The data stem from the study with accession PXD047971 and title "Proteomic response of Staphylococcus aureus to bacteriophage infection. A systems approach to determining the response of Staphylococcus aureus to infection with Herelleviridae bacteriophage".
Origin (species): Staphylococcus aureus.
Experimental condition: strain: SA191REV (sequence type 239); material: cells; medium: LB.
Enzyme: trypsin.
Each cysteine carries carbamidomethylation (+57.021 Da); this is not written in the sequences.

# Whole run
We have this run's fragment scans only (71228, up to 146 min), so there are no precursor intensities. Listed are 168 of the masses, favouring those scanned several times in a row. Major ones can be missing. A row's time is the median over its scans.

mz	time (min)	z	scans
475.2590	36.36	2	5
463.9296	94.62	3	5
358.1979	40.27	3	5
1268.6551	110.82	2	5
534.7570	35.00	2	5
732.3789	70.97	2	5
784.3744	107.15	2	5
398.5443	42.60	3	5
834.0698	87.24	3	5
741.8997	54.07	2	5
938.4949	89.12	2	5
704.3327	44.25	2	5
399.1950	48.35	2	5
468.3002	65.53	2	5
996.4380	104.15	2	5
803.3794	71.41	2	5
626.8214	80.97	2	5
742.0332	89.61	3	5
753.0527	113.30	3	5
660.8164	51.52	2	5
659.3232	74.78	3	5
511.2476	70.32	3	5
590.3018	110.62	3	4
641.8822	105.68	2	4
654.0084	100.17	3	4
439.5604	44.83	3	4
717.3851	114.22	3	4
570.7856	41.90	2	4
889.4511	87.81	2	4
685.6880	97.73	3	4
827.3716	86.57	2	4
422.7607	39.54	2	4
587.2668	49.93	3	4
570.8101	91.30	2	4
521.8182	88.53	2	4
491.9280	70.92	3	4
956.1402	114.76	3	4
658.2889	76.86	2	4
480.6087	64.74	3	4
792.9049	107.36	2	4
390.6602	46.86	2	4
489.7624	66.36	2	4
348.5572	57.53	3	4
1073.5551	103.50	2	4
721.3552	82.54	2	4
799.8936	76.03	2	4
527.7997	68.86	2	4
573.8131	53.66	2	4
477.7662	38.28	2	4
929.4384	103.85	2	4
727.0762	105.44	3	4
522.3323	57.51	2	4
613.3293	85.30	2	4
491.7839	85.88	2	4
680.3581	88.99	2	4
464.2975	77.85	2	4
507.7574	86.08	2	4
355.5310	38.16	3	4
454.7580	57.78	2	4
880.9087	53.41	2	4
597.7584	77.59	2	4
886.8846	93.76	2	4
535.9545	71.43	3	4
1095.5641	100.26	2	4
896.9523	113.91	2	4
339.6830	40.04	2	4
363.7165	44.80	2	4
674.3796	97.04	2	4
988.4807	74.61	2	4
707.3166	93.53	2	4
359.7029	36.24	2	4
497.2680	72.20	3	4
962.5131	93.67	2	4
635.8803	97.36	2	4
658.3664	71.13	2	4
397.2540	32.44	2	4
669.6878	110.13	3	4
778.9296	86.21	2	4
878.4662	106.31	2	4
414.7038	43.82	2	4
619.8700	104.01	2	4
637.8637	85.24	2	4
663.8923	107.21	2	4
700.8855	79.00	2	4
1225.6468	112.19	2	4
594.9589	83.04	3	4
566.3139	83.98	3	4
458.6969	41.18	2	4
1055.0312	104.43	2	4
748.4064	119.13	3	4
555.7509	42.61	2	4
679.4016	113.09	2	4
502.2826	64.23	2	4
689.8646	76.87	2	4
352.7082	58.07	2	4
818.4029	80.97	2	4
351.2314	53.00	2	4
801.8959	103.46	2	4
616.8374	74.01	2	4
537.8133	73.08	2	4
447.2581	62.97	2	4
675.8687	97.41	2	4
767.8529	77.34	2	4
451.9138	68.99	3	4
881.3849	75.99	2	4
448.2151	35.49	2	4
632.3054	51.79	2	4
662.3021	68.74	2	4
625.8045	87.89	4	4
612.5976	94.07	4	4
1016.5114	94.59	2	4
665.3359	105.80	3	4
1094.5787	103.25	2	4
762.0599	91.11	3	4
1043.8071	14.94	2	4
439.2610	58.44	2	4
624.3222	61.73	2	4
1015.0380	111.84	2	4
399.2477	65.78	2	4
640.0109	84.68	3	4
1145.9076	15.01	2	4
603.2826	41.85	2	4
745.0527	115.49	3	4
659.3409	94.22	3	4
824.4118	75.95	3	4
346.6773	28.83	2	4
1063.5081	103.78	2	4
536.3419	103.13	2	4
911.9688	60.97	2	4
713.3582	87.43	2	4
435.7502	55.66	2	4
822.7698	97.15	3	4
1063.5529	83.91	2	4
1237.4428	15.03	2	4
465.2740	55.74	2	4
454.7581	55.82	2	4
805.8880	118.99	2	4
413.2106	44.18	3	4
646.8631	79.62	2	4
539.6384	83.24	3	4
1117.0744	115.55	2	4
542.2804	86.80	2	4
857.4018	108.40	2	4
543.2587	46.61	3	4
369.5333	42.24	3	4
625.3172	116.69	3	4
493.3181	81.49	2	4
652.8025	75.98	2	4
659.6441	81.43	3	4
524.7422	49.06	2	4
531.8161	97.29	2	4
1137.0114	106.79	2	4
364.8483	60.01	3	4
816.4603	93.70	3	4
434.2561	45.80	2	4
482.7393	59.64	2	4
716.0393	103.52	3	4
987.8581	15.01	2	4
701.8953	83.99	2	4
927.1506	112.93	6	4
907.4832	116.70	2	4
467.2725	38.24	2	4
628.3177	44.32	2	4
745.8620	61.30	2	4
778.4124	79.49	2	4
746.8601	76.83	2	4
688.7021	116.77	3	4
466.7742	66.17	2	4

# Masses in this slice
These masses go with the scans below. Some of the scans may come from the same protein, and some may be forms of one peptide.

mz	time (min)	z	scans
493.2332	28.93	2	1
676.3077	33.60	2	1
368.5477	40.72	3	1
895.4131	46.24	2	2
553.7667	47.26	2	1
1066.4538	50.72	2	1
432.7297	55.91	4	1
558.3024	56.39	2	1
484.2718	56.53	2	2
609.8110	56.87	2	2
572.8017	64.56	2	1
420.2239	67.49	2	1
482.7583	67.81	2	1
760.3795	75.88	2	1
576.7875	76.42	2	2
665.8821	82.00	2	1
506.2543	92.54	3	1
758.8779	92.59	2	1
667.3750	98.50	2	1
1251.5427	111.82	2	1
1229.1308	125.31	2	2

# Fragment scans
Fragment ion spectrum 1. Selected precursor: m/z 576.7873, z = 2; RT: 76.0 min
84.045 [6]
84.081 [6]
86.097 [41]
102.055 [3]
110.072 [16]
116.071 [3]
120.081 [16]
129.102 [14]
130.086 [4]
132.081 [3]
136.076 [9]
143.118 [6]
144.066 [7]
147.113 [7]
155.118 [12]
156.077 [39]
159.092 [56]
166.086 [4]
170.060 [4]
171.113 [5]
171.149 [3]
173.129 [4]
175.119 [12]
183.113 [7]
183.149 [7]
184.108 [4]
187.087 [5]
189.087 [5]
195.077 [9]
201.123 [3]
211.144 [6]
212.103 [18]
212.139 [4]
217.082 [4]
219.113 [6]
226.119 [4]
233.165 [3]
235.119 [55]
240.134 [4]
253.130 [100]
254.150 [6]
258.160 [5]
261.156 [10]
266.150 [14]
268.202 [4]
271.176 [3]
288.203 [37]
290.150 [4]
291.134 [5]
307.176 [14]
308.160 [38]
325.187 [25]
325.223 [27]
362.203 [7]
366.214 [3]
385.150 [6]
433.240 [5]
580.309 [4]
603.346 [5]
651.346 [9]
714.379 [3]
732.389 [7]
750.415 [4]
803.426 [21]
Best match: DTWVAFATNK, probability 0.98
Assigned peaks: y1 +K (147.11), y2 +N (261.16), y3 +T (362.20), y4 +A (433.24), y5 +F (580.31), y6 +A (651.35), y7 +V (750.42), b2 +DT (217.08), y1-H2O (129.10), y1-NH3 (130.09), b3-H2O (385.15), a2 (189.09), Imm-K-NH3 (84.08), Imm-F (120.08), Imm-W (159.09)

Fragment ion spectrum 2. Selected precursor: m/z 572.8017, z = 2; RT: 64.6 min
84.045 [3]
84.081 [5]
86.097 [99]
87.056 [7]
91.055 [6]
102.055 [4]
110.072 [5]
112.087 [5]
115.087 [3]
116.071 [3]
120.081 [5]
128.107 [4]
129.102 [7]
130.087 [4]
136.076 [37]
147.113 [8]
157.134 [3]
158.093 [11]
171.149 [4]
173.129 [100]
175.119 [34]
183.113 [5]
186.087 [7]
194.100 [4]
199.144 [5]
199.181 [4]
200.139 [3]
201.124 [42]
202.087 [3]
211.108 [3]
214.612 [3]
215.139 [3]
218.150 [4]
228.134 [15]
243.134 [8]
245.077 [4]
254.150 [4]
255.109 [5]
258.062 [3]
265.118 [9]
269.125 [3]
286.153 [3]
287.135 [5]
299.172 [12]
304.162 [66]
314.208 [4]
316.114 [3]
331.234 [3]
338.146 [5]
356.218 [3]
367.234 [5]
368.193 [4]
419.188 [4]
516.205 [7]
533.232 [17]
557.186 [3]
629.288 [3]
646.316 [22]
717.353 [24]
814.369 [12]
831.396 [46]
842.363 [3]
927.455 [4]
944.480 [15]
Best match: SLINAINDER, probability 0.99
Assigned peaks: y1 +R (175.12), y2 +E (304.16), y3 +D (419.19), y4 +N (533.23), y5 +I (646.32), y6 +A (717.35), y7 +N (831.40), y8 +I (944.48), b2 +SL (201.12), b3 +I (314.21), y1-NH3 (158.09), y2-H2O (286.15), y2-NH3 (287.14), y4-NH3 (516.21), y5-NH3 (629.29), y7-NH3 (814.37), y8-NH3 (927.46), b2-H2O (183.11), a2 (173.13), int NA (186.09), int IN-CO (200.14), int IN (228.13), int DE (245.08), int INA (299.17), Imm-E-H2O (84.05), Imm-L/I (86.10), Imm-N (87.06), Imm-E (102.06), Imm-R-NH3 (112.09)

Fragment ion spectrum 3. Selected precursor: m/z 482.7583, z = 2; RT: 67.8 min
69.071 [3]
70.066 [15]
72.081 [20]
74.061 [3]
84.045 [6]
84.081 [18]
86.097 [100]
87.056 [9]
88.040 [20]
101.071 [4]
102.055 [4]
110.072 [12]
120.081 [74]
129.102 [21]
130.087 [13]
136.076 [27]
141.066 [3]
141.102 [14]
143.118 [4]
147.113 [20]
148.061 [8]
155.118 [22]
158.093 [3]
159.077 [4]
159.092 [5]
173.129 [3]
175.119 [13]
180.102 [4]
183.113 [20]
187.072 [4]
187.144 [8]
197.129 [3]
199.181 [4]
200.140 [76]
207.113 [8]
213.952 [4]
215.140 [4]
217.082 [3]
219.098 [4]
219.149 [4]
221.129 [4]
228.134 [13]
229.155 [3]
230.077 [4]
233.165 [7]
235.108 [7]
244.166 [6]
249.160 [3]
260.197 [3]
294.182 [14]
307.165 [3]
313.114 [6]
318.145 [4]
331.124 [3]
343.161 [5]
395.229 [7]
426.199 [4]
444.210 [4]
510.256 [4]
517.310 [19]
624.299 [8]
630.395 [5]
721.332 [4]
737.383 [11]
Best match: NILNDTFK, probability 0.99
Assigned peaks: y1 +K (147.11), y2 +F (294.18), y3 +T (395.23), y4 +D (510.26), y5 +N (624.30), y6 +L (737.38), b2 +NI (228.13), y1-H2O (129.10), y1-NH3 (130.09), a1 (87.06), a2 (200.14), int DT (217.08), int ND (230.08), int NDT-H2O (313.11), int NDT (331.12), int LND (343.16), int LNDT (444.21), Imm-T (74.06), Imm-K-NH3 (84.08), Imm-L/I (86.10), Imm-D (88.04), Imm-F (120.08)

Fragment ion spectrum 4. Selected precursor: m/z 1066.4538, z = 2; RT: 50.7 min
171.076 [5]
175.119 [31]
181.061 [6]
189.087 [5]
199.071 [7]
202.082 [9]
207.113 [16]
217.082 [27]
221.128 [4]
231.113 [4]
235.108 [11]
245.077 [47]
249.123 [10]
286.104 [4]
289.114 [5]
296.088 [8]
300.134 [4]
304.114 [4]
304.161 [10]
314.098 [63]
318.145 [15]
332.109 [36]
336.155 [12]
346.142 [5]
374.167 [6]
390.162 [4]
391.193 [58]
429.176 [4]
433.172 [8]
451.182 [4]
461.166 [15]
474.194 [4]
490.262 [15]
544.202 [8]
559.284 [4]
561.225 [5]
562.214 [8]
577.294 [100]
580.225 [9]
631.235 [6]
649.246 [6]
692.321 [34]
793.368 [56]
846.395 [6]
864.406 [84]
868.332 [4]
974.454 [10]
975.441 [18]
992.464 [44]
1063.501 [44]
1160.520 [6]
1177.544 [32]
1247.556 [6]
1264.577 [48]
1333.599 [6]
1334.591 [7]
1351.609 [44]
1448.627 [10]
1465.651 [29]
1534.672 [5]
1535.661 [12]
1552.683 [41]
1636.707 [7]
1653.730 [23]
Best match: DESFTSNSSNAQATDSVSER, probability 0.99
Assigned peaks: y1 +R (175.12), y2 +E (304.16), y3 +S (391.19), y4 +V (490.26), y5 +S (577.29), y6 +D (692.32), y7 +T (793.37), y8 +A (864.41), y9 +Q (992.46), y10 +A (1063.50), y11 +N (1177.54), y12 +S (1264.58), y13 +S (1351.61), y14 +N (1465.65), y15 +S (1552.68), y16 +T (1653.73), b2 +DE (245.08), b3 +S (332.11), b5 +FT (580.23), b8 +SNS (868.33), y3-NH3 (374.17), y5-H2O (559.28), y8-H2O (846.40), y9-H2O (974.45), y9-NH3 (975.44), y11-NH3 (1160.52), y12-NH3 (1247.56), y13-H2O (1333.60), y13-NH3 (1334.59), y14-NH3 (1448.63), y15-H2O (1534.67), y15-NH3 (1535.66), y16-NH3 (1636.71), b3-H2O (314.10), b4-H2O (461.17), b5-H2O (562.21), b6-H2O (649.25), a2 (217.08), a3 (304.11), int TS-H2O (171.08), int TS (189.09), int SN (202.08), int SF-CO (207.11), int FT-CO (221.13), int FT-H2O (231.11), int SF (235.11), int FT (249.12), int SNS (289.11), int SFT-H2O (318.15), int SFT (336.16), int TSNS (390.16)

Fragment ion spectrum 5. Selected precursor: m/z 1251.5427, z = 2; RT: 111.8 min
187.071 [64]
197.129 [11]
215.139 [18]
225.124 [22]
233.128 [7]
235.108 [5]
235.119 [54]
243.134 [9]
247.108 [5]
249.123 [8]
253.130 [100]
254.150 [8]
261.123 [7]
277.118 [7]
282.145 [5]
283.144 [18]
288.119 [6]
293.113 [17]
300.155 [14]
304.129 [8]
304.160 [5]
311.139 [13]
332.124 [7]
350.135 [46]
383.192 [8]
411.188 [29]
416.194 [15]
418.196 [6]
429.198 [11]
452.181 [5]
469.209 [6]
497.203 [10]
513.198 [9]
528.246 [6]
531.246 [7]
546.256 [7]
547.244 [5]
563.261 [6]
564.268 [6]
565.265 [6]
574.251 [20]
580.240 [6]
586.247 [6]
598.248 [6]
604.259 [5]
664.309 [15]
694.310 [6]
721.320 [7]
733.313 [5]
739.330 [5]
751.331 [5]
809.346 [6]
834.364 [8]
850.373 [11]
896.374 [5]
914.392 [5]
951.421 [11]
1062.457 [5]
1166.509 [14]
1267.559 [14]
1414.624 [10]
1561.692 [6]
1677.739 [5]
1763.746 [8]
Best match: ELGEYFSDFFTSQTGETFYPH, probability 0.99
Assigned peaks: y2 +PH (253.13), y3 +Y (416.19), y4 +F (563.26), y5 +T (664.31), y7 +GE (850.37), y8 +T (951.42), y10 +SQ (1166.51), y11 +T (1267.56), y12 +F (1414.62), y13 +F (1561.69), y15 +SD (1763.75), b2 +EL (243.13), b3 +G (300.16), b4 +E (429.20), b6 +YF (739.33), y2-H2O (235.12), y9-NH3 (1062.46), b2-H2O (225.12), b3-H2O (282.15), b4-H2O (411.19), b5-H2O (574.25), b6-H2O (721.32), a2 (215.14), int GE (187.07), int YP-CO (233.13), int FS (235.11), int FT (249.12), int YP (261.12), int YF-CO (283.14), int TGE (288.12), int EY (293.11), int YF (311.14), int GEY-H2O (332.12), int GEY (350.14), int TSQT (418.20), int GEYF (497.20), int YFSD (513.20)

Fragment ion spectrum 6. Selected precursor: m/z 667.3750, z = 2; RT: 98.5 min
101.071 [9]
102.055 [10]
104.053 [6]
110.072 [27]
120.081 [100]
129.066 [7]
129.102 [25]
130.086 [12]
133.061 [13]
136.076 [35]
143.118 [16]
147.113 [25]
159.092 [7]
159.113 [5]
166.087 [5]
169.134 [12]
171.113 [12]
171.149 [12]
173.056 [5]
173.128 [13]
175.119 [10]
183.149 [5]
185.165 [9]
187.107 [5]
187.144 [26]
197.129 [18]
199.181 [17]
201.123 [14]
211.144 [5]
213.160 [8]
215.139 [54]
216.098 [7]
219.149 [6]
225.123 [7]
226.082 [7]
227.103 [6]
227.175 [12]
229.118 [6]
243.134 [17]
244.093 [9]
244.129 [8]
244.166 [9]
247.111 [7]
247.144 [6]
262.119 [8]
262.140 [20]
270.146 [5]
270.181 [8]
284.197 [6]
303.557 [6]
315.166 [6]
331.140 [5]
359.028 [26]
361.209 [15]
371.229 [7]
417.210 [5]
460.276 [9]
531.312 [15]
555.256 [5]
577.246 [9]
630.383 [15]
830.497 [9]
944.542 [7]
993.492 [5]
Best match: ELFNSLVAVVDK, probability 0.99
Assigned peaks: y1 +K (147.11), y2 +D (262.14), y3 +V (361.21), y4 +V (460.28), y5 +A (531.31), y6 +V (630.38), y8 +SL (830.50), y9 +N (944.54), b2 +EL (243.13), y1-H2O (129.10), y1-NH3 (130.09), y2-H2O (244.13), b2-H2O (225.12), a1 (102.06), a2 (215.14), int VAV (270.18), int LVA (284.20), int NSL (315.17), int SLVA (371.23), Imm-F (120.08)

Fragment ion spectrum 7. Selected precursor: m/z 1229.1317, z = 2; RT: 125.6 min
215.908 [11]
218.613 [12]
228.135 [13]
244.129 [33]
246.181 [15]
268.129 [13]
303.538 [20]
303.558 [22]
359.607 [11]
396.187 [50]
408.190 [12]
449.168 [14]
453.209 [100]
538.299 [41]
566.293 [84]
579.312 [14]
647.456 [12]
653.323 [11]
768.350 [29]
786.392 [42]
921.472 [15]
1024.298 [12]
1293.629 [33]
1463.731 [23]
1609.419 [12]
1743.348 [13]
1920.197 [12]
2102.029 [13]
Best match: [Gln->pyro-Glu]-QGVQGISDLIAVSGEVNLDFADVK, probability 0.90
Assigned peaks: y2 +VK (246.18), y5 +FAD (579.31), y8 +NLD (921.47), y12 (1293.63), y14 +AV (1463.73), b3 +[Gln->pyro-Glu]-QGV (268.13), b4 +Q (396.19), b5 +G (453.21), b6 +I (566.29), b7 +S (653.32), b8 +D (768.35), a6 (538.30), int VQ (228.14), int VSG (244.13), int DFAD (449.17)

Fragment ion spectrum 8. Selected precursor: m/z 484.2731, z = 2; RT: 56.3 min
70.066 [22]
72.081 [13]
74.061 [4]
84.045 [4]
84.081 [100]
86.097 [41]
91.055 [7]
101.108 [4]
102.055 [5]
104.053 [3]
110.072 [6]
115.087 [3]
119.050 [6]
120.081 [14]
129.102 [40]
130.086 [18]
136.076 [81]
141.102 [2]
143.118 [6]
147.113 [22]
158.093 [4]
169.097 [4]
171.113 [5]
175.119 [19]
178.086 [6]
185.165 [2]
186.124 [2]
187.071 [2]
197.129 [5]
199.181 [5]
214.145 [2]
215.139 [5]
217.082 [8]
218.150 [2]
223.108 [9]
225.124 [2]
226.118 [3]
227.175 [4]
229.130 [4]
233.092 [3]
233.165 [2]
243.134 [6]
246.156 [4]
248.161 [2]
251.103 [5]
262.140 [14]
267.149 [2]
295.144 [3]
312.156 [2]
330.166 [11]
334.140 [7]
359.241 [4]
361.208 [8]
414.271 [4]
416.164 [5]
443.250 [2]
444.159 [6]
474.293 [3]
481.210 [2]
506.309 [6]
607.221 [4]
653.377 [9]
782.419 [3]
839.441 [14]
Best match: KGEFFIAR, probability 0.99
Assigned peaks: y1 +R (175.12), y2 +A (246.16), y3 +I (359.24), y4 +F (506.31), y5 +F (653.38), y6 +E (782.42), y7 +G (839.44), b2 +KG (186.12), y1-NH3 (158.09), y2-NH3 (229.13), b2-NH3 (169.10), b4-NH3++ (223.11), a1 (101.11), int GEF (334.14), int GEFF (481.21), Imm-E-H2O (84.05), Imm-K-NH3 (84.08), Imm-L/I (86.10), Imm-E (102.06), Imm-F (120.08)

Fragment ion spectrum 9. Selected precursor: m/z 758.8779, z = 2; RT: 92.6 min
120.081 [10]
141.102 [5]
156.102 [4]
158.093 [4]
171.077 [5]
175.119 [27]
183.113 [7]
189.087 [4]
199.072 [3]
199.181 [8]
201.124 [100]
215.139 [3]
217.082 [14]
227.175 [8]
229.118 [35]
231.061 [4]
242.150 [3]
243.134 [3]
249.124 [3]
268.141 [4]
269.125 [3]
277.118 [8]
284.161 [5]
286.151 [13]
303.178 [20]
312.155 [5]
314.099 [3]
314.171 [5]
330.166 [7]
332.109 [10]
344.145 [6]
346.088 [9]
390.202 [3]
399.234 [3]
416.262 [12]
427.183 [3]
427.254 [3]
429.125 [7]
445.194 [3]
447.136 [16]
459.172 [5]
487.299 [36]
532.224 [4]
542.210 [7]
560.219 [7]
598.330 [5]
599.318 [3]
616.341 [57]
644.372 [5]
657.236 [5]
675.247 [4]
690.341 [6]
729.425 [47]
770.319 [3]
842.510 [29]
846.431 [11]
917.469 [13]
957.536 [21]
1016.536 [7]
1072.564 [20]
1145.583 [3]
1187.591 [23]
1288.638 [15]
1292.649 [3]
Best match: DLTDDDLIEAIQR, probability 0.99
Assigned peaks: y1 +R (175.12), y2 +Q (303.18), y3 +I (416.26), y4 +A (487.30), y5 +E (616.34), y6 +I (729.43), y7 +L (842.51), y8 +D (957.54), y9 +D (1072.56), y10 +D (1187.59), y11 +T (1288.64), b2 +DL (229.12), b3 +T (330.17), b4 +D (445.19), b5 +D (560.22), b6 +D (675.25), y1-NH3 (158.09), y2-NH3 (286.15), y3-NH3 (399.23), y5-H2O (598.33), y5-NH3 (599.32), b3-H2O (312.16), b4-H2O (427.18), b5-H2O (542.21), b6-H2O (657.24), b7-H2O (770.32), a2 (201.12), a5 (532.22), int TD-CO (189.09), int TD-H2O (199.07), int LI-CO (199.18), int LT (215.14), int TD (217.08), int LI (227.18), int DD (231.06), int IQ (242.15), int IE (243.13), int TDD-H2O (314.10), int IEA (314.17), int TDD (332.11), int DDL (344.15), int DDD (346.09), int LIEA (427.25), int TDDD (447.14), int DDDL (459.17)

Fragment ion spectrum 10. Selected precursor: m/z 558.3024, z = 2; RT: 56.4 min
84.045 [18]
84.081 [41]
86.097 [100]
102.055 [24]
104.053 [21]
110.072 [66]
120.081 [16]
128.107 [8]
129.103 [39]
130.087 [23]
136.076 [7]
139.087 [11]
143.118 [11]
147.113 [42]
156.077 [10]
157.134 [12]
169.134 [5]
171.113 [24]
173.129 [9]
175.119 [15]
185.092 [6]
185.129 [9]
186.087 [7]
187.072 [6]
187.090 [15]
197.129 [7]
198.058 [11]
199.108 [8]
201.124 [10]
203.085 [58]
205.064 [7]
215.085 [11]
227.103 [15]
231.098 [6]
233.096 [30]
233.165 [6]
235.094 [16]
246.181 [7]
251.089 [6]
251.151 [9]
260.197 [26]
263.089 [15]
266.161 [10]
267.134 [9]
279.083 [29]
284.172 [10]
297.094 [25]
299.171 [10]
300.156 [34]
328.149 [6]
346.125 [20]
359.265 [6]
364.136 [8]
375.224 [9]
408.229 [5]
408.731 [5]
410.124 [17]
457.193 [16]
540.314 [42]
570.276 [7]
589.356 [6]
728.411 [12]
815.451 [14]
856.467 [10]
Best match: LGEPETEIVK at M+1, probability 0.99
Assigned peaks: y1 +K (147.11), y2 +V (246.18), y3 +I (359.27), y5 +TE (589.36), y7 +PE (815.45), y7++ (408.23), b2 +LG (171.11), b3 +E (300.16), y1-H2O (129.10), y1-NH3 (130.09), a2 (143.12), int PET (328.15), int EPET (457.19), int PETEI (570.28), Imm-E-H2O (84.05), Imm-K-NH3 (84.08), Imm-L/I (86.10), Imm-E (102.06), y7++ 13C (408.73)

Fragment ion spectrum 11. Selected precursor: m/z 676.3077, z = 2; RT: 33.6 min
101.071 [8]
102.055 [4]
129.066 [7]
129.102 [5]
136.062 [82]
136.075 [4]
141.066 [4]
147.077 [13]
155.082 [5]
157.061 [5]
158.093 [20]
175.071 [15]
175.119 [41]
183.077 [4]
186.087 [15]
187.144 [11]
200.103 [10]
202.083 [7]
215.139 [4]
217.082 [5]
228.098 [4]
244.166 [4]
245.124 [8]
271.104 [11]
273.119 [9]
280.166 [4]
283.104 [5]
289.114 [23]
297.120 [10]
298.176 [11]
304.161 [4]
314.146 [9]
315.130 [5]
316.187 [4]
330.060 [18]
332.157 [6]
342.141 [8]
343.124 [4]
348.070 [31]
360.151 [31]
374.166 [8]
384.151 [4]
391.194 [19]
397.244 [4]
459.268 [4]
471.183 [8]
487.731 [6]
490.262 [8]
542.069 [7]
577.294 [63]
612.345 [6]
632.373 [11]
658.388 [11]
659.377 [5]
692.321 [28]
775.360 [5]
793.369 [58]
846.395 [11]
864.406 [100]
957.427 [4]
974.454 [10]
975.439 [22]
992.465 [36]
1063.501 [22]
Relative to scan 4, this peptide measures about 780.29 Da lighter. Recurring here: scan 4's y3, y4, y5, y6, y7, y8, y9 and y10.
Best match: SSNAQATDSVSER, probability 0.99
Assigned peaks: y1 +R (175.12), y2 +E (304.16), y3 +S (391.19), y4 +V (490.26), y5 +S (577.29), y6 +D (692.32), y7 +T (793.37), y8 +A (864.41), y9 +Q (992.47), y10 +A (1063.50), b2 +SS (175.07), b3 +N (289.11), b4 +A (360.15), y1-NH3 (158.09), y3-NH3 (374.17), y7-H2O (775.36), y8-H2O (846.40), y9-H2O (974.45), y9-NH3 (975.44), y9-H2O++ (487.73), b2-H2O (157.06), b3-H2O (271.10), b4-H2O (342.14), b4-NH3 (343.12), b5-NH3 (471.18), a2 (147.08), a4 (332.16), int NA (186.09), int AQ (200.10), int SN (202.08), int TD (217.08), int SNA (273.12), int NAQ (314.15), Imm-Q (101.07), Imm-E (102.06)

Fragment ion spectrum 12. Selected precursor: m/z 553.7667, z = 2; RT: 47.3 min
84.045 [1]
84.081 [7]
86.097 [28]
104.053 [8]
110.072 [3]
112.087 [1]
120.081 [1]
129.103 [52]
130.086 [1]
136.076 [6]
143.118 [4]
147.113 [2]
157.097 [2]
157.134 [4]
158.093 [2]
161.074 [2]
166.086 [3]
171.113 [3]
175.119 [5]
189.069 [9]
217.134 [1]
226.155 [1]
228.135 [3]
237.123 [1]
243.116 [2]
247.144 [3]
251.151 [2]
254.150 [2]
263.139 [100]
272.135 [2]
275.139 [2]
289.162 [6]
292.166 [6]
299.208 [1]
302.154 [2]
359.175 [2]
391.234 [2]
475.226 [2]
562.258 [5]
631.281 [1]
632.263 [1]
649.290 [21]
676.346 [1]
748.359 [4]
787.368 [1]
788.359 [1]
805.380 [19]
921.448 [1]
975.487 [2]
Best match: MGIGVSSGENR, probability 0.99
Assigned peaks: y1 +R (175.12), y2 +N (289.16), y4 +GE (475.23), y5 +S (562.26), y6 +S (649.29), y7 +V (748.36), y8 +G (805.38), y10 +GI (975.49), b2 +MG (189.07), b3 +I (302.15), b4 +G (359.18), y1-NH3 (158.09), y2-NH3 (272.14), y6-H2O (631.28), y6-NH3 (632.26), y8-H2O (787.37), y8-NH3 (788.36), a2 (161.07), int GIG (228.14), Imm-E-H2O (84.05), Imm-L/I (86.10), Imm-M (104.05), Imm-R-NH3 (112.09)

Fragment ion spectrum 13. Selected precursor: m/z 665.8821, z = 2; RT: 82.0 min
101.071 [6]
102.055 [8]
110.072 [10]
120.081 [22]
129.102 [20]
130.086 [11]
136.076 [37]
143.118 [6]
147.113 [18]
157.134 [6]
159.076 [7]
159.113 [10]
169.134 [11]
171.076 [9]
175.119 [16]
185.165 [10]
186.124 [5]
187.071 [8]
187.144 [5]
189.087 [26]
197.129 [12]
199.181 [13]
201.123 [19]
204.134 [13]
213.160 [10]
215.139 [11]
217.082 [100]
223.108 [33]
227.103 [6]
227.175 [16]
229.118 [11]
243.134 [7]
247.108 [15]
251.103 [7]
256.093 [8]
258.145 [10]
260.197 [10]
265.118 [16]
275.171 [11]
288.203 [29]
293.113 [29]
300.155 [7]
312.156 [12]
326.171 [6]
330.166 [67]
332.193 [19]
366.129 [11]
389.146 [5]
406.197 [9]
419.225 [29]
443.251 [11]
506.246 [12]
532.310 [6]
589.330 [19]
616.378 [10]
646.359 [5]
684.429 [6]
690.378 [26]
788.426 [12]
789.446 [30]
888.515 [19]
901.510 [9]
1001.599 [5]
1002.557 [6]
Best match: SELLVVTGLSGAGK, probability 0.99
Assigned peaks: y1 +K (147.11), y2 +G (204.13), y3 +A (275.17), y4 +G (332.19), y5 +S (419.23), y6 +L (532.31), y7 +G (589.33), y8 +T (690.38), y9 +V (789.45), y10 +V (888.52), y11 +L (1001.60), b2 +SE (217.08), b3 +L (330.17), b4 +L (443.25), y1-H2O (129.10), y1-NH3 (130.09), y2-H2O (186.12), y3-NH3 (258.15), b3-H2O (312.16), a2 (189.09), int TG (159.08), int LV-CO (185.17), int LL-CO (199.18), int VT (201.12), int LV (213.16), int EL-CO (215.14), int LL (227.18), int EL (243.13), Imm-E (102.06)

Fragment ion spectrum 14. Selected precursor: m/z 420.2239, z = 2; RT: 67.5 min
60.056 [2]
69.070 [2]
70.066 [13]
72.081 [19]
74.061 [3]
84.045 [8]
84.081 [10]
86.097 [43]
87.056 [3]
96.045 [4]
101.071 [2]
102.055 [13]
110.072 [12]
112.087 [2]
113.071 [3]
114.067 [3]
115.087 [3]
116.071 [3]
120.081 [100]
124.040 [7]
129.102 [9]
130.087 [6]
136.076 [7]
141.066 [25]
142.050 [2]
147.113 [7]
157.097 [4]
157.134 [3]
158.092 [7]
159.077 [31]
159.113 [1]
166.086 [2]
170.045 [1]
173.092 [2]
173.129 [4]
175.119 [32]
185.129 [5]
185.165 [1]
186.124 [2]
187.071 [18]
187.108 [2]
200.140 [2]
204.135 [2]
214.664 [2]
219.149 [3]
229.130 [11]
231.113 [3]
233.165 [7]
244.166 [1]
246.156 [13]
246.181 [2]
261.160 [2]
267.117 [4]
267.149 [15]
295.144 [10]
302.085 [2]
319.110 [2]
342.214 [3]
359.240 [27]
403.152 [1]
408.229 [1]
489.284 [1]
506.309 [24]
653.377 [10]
Compared with scan 8, this peptide measures about 128.10 Da lighter. Shared peaks include that scan's y1, y2, y3, y4 and y5.
Best match: GEFFIAR, probability 0.99
Assigned peaks: y1 +R (175.12), y2 +A (246.16), y3 +I (359.24), y4 +F (506.31), y5 +F (653.38), b2 +GE (187.07), y1-NH3 (158.09), y2-NH3 (229.13), y3-NH3 (342.21), y4-NH3 (489.28), a2 (159.08), int IA-CO (157.13), int IA (185.13), int FI-CO (233.17), int FI (261.16), int FF-CO (267.15), int FF (295.14), int FFI (408.23), Imm-E-H2O (84.05), Imm-L/I (86.10), Imm-E (102.06), Imm-R-NH3 (112.09), Imm-F (120.08)

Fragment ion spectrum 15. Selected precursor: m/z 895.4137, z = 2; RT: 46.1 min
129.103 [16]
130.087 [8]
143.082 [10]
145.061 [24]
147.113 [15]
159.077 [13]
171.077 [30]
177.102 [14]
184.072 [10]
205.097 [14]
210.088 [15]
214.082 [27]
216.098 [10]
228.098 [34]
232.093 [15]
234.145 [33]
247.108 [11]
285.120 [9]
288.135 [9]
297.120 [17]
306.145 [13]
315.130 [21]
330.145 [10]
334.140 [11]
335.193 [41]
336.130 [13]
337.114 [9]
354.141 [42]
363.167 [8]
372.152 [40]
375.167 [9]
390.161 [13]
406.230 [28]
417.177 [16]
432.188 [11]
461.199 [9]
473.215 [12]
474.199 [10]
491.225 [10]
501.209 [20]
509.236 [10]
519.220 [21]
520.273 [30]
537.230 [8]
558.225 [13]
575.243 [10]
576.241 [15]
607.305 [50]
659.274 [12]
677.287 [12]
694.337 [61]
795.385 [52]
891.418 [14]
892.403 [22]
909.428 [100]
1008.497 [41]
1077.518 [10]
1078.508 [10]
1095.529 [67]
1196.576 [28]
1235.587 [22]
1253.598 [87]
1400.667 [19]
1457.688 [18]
Best match: SGSTGFGTSVNTSSNATSK, probability 0.99
Assigned peaks: y1 +K (147.11), y2 +S (234.15), y3 +T (335.19), y4 +A (406.23), y5 +N (520.27), y6 +S (607.31), y7 +S (694.34), y8 +T (795.39), y9 +N (909.43), y10 +V (1008.50), y11 +S (1095.53), y12 +T (1196.58), y13 +G (1253.60), y14 +F (1400.67), y15 +G (1457.69), b2 +SG (145.06), b3 +S (232.09), b5 +TG (390.16), b6 +F (537.23), y1-H2O (129.10), y1-NH3 (130.09), y9-H2O (891.42), y9-NH3 (892.40), y11-H2O (1077.52), y11-NH3 (1078.51), y13-H2O (1235.59), b3-H2O (214.08), b4-H2O (315.13), b5-H2O (372.15), b6-H2O (519.22), b7-H2O (576.24), b8-H2O (677.29), a6 (509.24), int TG (159.08), int GF-CO (177.10), int GF (205.10), int NT (216.10), int TGF-H2O (288.14), int TGF (306.15), int TGFG (363.17)

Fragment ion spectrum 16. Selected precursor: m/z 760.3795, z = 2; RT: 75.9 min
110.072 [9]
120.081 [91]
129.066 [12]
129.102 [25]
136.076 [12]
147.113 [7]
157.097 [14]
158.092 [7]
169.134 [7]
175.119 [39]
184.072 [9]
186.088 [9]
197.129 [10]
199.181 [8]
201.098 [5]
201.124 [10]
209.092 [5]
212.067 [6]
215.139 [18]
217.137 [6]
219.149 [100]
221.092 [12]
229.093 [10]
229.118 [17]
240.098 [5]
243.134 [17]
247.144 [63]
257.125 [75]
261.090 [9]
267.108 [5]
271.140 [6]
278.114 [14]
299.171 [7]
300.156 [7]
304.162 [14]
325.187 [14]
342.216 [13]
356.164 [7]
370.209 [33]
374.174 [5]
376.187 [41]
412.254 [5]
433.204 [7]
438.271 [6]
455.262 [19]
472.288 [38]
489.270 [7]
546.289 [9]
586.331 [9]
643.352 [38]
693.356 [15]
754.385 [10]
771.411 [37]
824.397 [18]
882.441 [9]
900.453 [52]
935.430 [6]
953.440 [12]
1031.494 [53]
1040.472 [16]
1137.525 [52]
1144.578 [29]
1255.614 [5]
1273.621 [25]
Best match: FVELMEQGNPSLR, probability 0.99
Assigned peaks: y1 +R (175.12), y4 +PSL (472.29), y5 +N (586.33), y6 +G (643.35), y7 +Q (771.41), y8 +E (900.45), y9 +M (1031.49), y10 +L (1144.58), y11 +E (1273.62), b2 +FV (247.14), b3 +E (376.19), b4 +L (489.27), y1-NH3 (158.09), y4-NH3 (455.26), y7-NH3 (754.39), y8-H2O (882.44), y11-H2O (1255.61), a2 (219.15), int QG (186.09), int SL (201.12), int EL-CO (215.14), int VE (229.12), int EL (243.13), int ME (261.09), int ELM-H2O (356.16), int ELM (374.17), Imm-F (120.08)
Further peaks fit a co-eluting peptide: GVNNPSEMFLEER, charge 2, m/z 761.35; its peaks: b2 (157.10), b3 (271.14), y2 (304.16), y3 (433.20), y4 (546.29), y5 (693.36), y6 (824.40), y7 (953.44), y8 (1040.47), y9 (1137.53)

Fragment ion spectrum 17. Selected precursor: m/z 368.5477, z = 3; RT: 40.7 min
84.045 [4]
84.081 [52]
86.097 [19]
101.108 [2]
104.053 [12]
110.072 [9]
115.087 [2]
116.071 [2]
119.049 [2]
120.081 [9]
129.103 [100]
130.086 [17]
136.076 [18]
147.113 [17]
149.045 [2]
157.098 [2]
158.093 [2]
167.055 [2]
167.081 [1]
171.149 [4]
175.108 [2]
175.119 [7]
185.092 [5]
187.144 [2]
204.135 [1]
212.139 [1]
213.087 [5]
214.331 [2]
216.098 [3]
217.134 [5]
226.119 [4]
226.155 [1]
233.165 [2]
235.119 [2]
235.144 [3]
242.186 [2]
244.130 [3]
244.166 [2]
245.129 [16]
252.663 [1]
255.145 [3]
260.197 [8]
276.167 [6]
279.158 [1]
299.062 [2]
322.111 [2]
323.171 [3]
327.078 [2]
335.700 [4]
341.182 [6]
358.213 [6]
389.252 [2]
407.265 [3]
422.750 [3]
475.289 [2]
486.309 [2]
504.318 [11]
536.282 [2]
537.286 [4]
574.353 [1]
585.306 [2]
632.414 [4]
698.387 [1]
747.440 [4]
Best match: MKPDKPFIK, probability 0.99
Assigned peaks: y1 +K (147.11), y2 +I (260.20), y3 +F (407.27), y3++ (204.14), y4 +P (504.32), y4++ (252.66), y5 +K (632.41), y6 +D (747.44), y7++ +P (422.75), y1-H2O (129.10), y1-NH3 (130.09), y2-H2O (242.19), y3-H2O (389.25), y4-H2O (486.31), int KPD (341.18), int PFI (358.21), int PDKPF (585.31), int PDKPFI (698.39), Imm-K-NH3 (84.08), Imm-L/I (86.10), Imm-K (101.11), Imm-M (104.05), Imm-F (120.08)

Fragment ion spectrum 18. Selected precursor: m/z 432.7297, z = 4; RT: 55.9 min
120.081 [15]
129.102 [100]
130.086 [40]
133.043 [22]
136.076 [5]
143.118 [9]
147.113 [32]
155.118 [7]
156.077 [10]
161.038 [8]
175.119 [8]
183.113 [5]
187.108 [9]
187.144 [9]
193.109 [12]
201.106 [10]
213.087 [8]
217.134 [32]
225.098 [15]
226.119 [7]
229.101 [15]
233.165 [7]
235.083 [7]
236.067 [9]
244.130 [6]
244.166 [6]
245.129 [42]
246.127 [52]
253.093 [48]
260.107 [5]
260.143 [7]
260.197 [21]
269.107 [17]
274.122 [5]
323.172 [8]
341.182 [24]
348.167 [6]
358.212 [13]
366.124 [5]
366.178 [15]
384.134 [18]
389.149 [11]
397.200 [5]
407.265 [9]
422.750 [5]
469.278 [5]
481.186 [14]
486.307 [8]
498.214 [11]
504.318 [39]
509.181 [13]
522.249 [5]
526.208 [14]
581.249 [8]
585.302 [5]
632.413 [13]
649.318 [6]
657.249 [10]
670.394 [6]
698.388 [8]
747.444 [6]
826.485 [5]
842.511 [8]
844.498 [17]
Compared with scan 17, the neutral mass is about 624.27 Da heavier. The peaks in common include that scan's y1, y2, y3, y4, y5, y6 and y7++.
Best match: VCLDHMKPDKPFIK, probability 0.99
Assigned peaks: y1 +K (147.11), y2 +I (260.20), y3 +F (407.27), y4 +P (504.32), y5 +K (632.41), y6 +D (747.44), y7 +P (844.50), y7++ (422.75), b2 +VC (260.11), y1-H2O (129.10), y1-NH3 (130.09), y4-H2O (486.31), y7-H2O (826.49), int KPD (341.18), int PFI (358.21), int LDH (366.18), int DHM (384.13), int CLD (389.15), int HMK (397.20), int KPDK (469.28), int CLDH (526.21), int PDKPF (585.30), int PDKPFI (698.39), Imm-F (120.08), Imm-C(cam) (133.04)

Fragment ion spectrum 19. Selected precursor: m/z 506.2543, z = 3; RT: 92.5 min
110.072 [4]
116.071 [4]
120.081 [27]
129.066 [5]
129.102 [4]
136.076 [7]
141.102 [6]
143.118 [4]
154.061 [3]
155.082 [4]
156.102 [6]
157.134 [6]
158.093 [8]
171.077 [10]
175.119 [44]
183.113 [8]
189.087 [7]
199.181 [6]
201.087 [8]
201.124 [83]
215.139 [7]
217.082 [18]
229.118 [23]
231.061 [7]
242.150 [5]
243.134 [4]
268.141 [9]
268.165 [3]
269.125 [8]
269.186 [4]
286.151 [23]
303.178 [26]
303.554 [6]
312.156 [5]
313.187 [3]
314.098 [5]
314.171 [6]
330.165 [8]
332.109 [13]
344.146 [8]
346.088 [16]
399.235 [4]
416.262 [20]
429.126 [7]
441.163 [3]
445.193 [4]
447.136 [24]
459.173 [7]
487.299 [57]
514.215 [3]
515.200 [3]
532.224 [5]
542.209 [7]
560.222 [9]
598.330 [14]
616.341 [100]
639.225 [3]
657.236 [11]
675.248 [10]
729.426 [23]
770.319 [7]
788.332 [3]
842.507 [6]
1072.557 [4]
Same neutral mass as scan 9, in a different charge state and at about the same time. Recurring here: scan 9's y1, y2, y3, y4, y5, y6, y7 and y9.
Best match: DLTDDDLIEAIQR, probability 0.99
Assigned peaks: y1 +R (175.12), y2 +Q (303.18), y3 +I (416.26), y4 +A (487.30), y5 +E (616.34), y6 +I (729.43), y7 +L (842.51), y9 +DD (1072.56), b2 +DL (229.12), b3 +T (330.17), b4 +D (445.19), b5 +D (560.22), b6 +D (675.25), b7 +L (788.33), y1-NH3 (158.09), y2-NH3 (286.15), y3-NH3 (399.24), y5-H2O (598.33), b3-H2O (312.16), b5-H2O (542.21), b6-H2O (657.24), b7-H2O (770.32), a2 (201.12), a5 (532.22), int TD-CO (189.09), int EA (201.09), int LT (215.14), int TD (217.08), int DD (231.06), int IQ (242.15), int IE (243.13), int AIQ (313.19), int TDD-H2O (314.10), int IEA (314.17), int TDD (332.11), int DDL (344.15), int DDD (346.09), int TDDD (447.14), int DDDL (459.17)

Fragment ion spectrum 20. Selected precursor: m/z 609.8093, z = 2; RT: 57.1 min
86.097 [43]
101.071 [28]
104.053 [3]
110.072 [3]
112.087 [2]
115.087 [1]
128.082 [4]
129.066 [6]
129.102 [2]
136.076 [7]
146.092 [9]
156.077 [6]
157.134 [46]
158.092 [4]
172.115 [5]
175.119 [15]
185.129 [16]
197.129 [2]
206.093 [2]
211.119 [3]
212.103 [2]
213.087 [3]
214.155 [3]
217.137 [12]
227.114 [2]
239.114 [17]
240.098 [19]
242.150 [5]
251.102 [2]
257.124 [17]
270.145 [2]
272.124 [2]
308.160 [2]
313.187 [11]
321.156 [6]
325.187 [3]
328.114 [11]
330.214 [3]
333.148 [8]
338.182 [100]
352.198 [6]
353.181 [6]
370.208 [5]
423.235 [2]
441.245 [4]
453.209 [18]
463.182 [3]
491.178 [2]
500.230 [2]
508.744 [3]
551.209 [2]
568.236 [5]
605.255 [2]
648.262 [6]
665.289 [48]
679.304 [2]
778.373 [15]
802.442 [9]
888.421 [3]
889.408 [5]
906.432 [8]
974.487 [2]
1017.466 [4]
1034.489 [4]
Best match: AIQQLPDDYR, probability 0.99
Assigned peaks: y1 +R (175.12), y2 +Y (338.18), y3 +D (453.21), y4 +D (568.24), y5 +P (665.29), y5++ (333.15), y6 +L (778.37), y7 +Q (906.43), y8 +Q (1034.49), b2 +AI (185.13), b3 +Q (313.19), b4 +Q (441.25), y1-NH3 (158.09), y2-NH3 (321.16), y4-NH3 (551.21), y5-NH3 (648.26), y7-H2O (888.42), y7-NH3 (889.41), y8-NH3 (1017.47), y8-H2O++ (508.74), b4-H2O (423.24), a2 (157.13), int PD (213.09), int IQ-CO (214.16), int IQ (242.15), int QQ (257.12), int PDD (328.11), int IQQ (370.21), int PDDY (491.18), Imm-L/I (86.10), Imm-Q (101.07), Imm-R-NH3 (112.09), Imm-Y (136.08)

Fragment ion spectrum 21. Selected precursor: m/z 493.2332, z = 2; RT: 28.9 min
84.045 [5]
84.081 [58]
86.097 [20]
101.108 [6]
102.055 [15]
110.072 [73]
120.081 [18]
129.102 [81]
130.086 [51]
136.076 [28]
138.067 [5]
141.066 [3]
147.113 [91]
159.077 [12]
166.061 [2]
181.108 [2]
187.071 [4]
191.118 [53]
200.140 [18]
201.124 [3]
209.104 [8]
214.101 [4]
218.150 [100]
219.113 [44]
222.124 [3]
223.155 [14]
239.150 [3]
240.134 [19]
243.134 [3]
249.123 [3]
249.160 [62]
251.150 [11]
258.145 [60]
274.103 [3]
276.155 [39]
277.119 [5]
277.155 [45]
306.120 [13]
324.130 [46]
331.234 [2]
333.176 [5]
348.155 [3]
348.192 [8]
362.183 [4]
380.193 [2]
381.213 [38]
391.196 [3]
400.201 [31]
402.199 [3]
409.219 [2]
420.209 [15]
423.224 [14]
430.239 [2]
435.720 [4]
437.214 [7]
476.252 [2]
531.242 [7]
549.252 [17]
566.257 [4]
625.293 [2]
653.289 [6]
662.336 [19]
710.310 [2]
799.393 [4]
Best match: DAHIESGEK, probability 0.99
Assigned peaks: y1 +K (147.11), y2 +E (276.16), y3 +G (333.18), y4 +S (420.21), y5 +E (549.25), y6 +I (662.34), y7 +H (799.39), y7++ (400.20), y8++ +A (435.72), b2 +DA (187.07), b3 +H (324.13), b4 +I (437.21), b4++ (219.11), b5 +E (566.26), b6 +S (653.29), b7 +G (710.31), y1-H2O (129.10), y1-NH3 (130.09), y2-H2O (258.15), y4-H2O (402.20), y5-H2O (531.24), y7-H2O++ (391.20), b3-H2O (306.12), a2 (159.08), a4 (409.22), a6 (625.29), int AH-CO (181.11), int AH (209.10), int HI-CO (223.16), int IE (243.13), int HI (251.15), int ESG (274.10), int HIE-H2O (362.18), int HIE (380.19), Imm-E-H2O (84.05), Imm-K-NH3 (84.08), Imm-L/I (86.10), Imm-K (101.11), Imm-E (102.06), Imm-H (110.07)

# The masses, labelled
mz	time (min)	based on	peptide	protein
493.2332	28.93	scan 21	DAHIESGEK	SAV0765
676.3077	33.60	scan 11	SSNAQATDSVSER	ftsZ
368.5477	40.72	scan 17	MKPDKPFIK	UPF0637 protein ACR79_03995 (A0A0D6GKV9) (or a close relative)
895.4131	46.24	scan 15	SGSTGFGTSVNTSSNATSK	ftsZ
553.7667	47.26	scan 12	MGIGVSSGENR	ftsZ
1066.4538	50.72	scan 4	DESFTSNSSNAQATDSVSER	ftsZ
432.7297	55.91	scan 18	VCLDHMKPDKPFIK	UPF0637 protein ACR79_03995 (A0A0D6GKV9) (or a close relative)
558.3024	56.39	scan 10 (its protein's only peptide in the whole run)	LGEPETEIVK at M+1	CAP domain-containing protein (A0A8A7XIF5) (rests on one peptide)
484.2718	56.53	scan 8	KGEFFIAR	UPF0637 protein ACR79_03995 (A0A0D6GKV9) (or a close relative)
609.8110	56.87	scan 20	AIQQLPDDYR	UPF0637 protein ACR79_03995 (A0A0D6GKV9) (or a close relative)
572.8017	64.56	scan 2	SLINAINDER	SAV0765
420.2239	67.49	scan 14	GEFFIAR	UPF0637 protein ACR79_03995 (A0A0D6GKV9) (or a close relative)
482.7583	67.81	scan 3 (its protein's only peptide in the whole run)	NILNDTFK	CAP domain-containing protein (A0A8A7XIF5) (rests on one peptide)
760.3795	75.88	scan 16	FVELMEQGNPSLR	SAV0765
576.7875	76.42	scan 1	DTWVAFATNK	UPF0637 protein ACR79_03995 (A0A0D6GKV9)
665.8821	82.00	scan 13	SELLVVTGLSGAGK	SAV0765
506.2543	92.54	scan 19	DLTDDDLIEAIQR	UPF0637 protein ACR79_03995 (A0A0D6GKV9)
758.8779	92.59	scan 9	DLTDDDLIEAIQR	UPF0637 protein ACR79_03995 (A0A0D6GKV9)
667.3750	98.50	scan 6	ELFNSLVAVVDK	SAV0765
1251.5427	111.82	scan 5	ELGEYFSDFFTSQTGETFYPH	UPF0637 protein ACR79_03995 (A0A0D6GKV9) (or a close relative)
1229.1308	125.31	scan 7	[Gln->pyro-Glu]-QGVQGISDLIAVSGEVNLDFADVK	ftsZ

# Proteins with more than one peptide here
- Scans 1, 5, 8, 9, 14, 17, 18, 19 and 20: 8 peptides of UPF0637 protein ACR79_03995 (ACR79_03995, A0A0D6GKV9). These scans cover residues 36-56, 70-79, 123-159 and 165-172 of its 204 residues. 6 of the peptides could also come from a close relative.
- Scans 2, 6, 13, 16 and 21: 5 peptides of Nucleotide-binding protein SAV0765 (SAV0765, P67108). These scans cover residues 11-24, 50-62, 74-85, 126-135 and 294-302 of its 303 residues.
- Scans 3 and 10: 2 peptides of CAP domain-containing protein (JX572_06385, A0A8A7XIF5). These scans cover residues 143-152 and 309-316 of its 338 residues.
- Scans 4, 7, 11, 12 and 15: 5 peptides of Cell division protein FtsZ (ftsZ, P0A031). These scans cover residues 192-215, 226-236 and 326-364 of its 390 residues.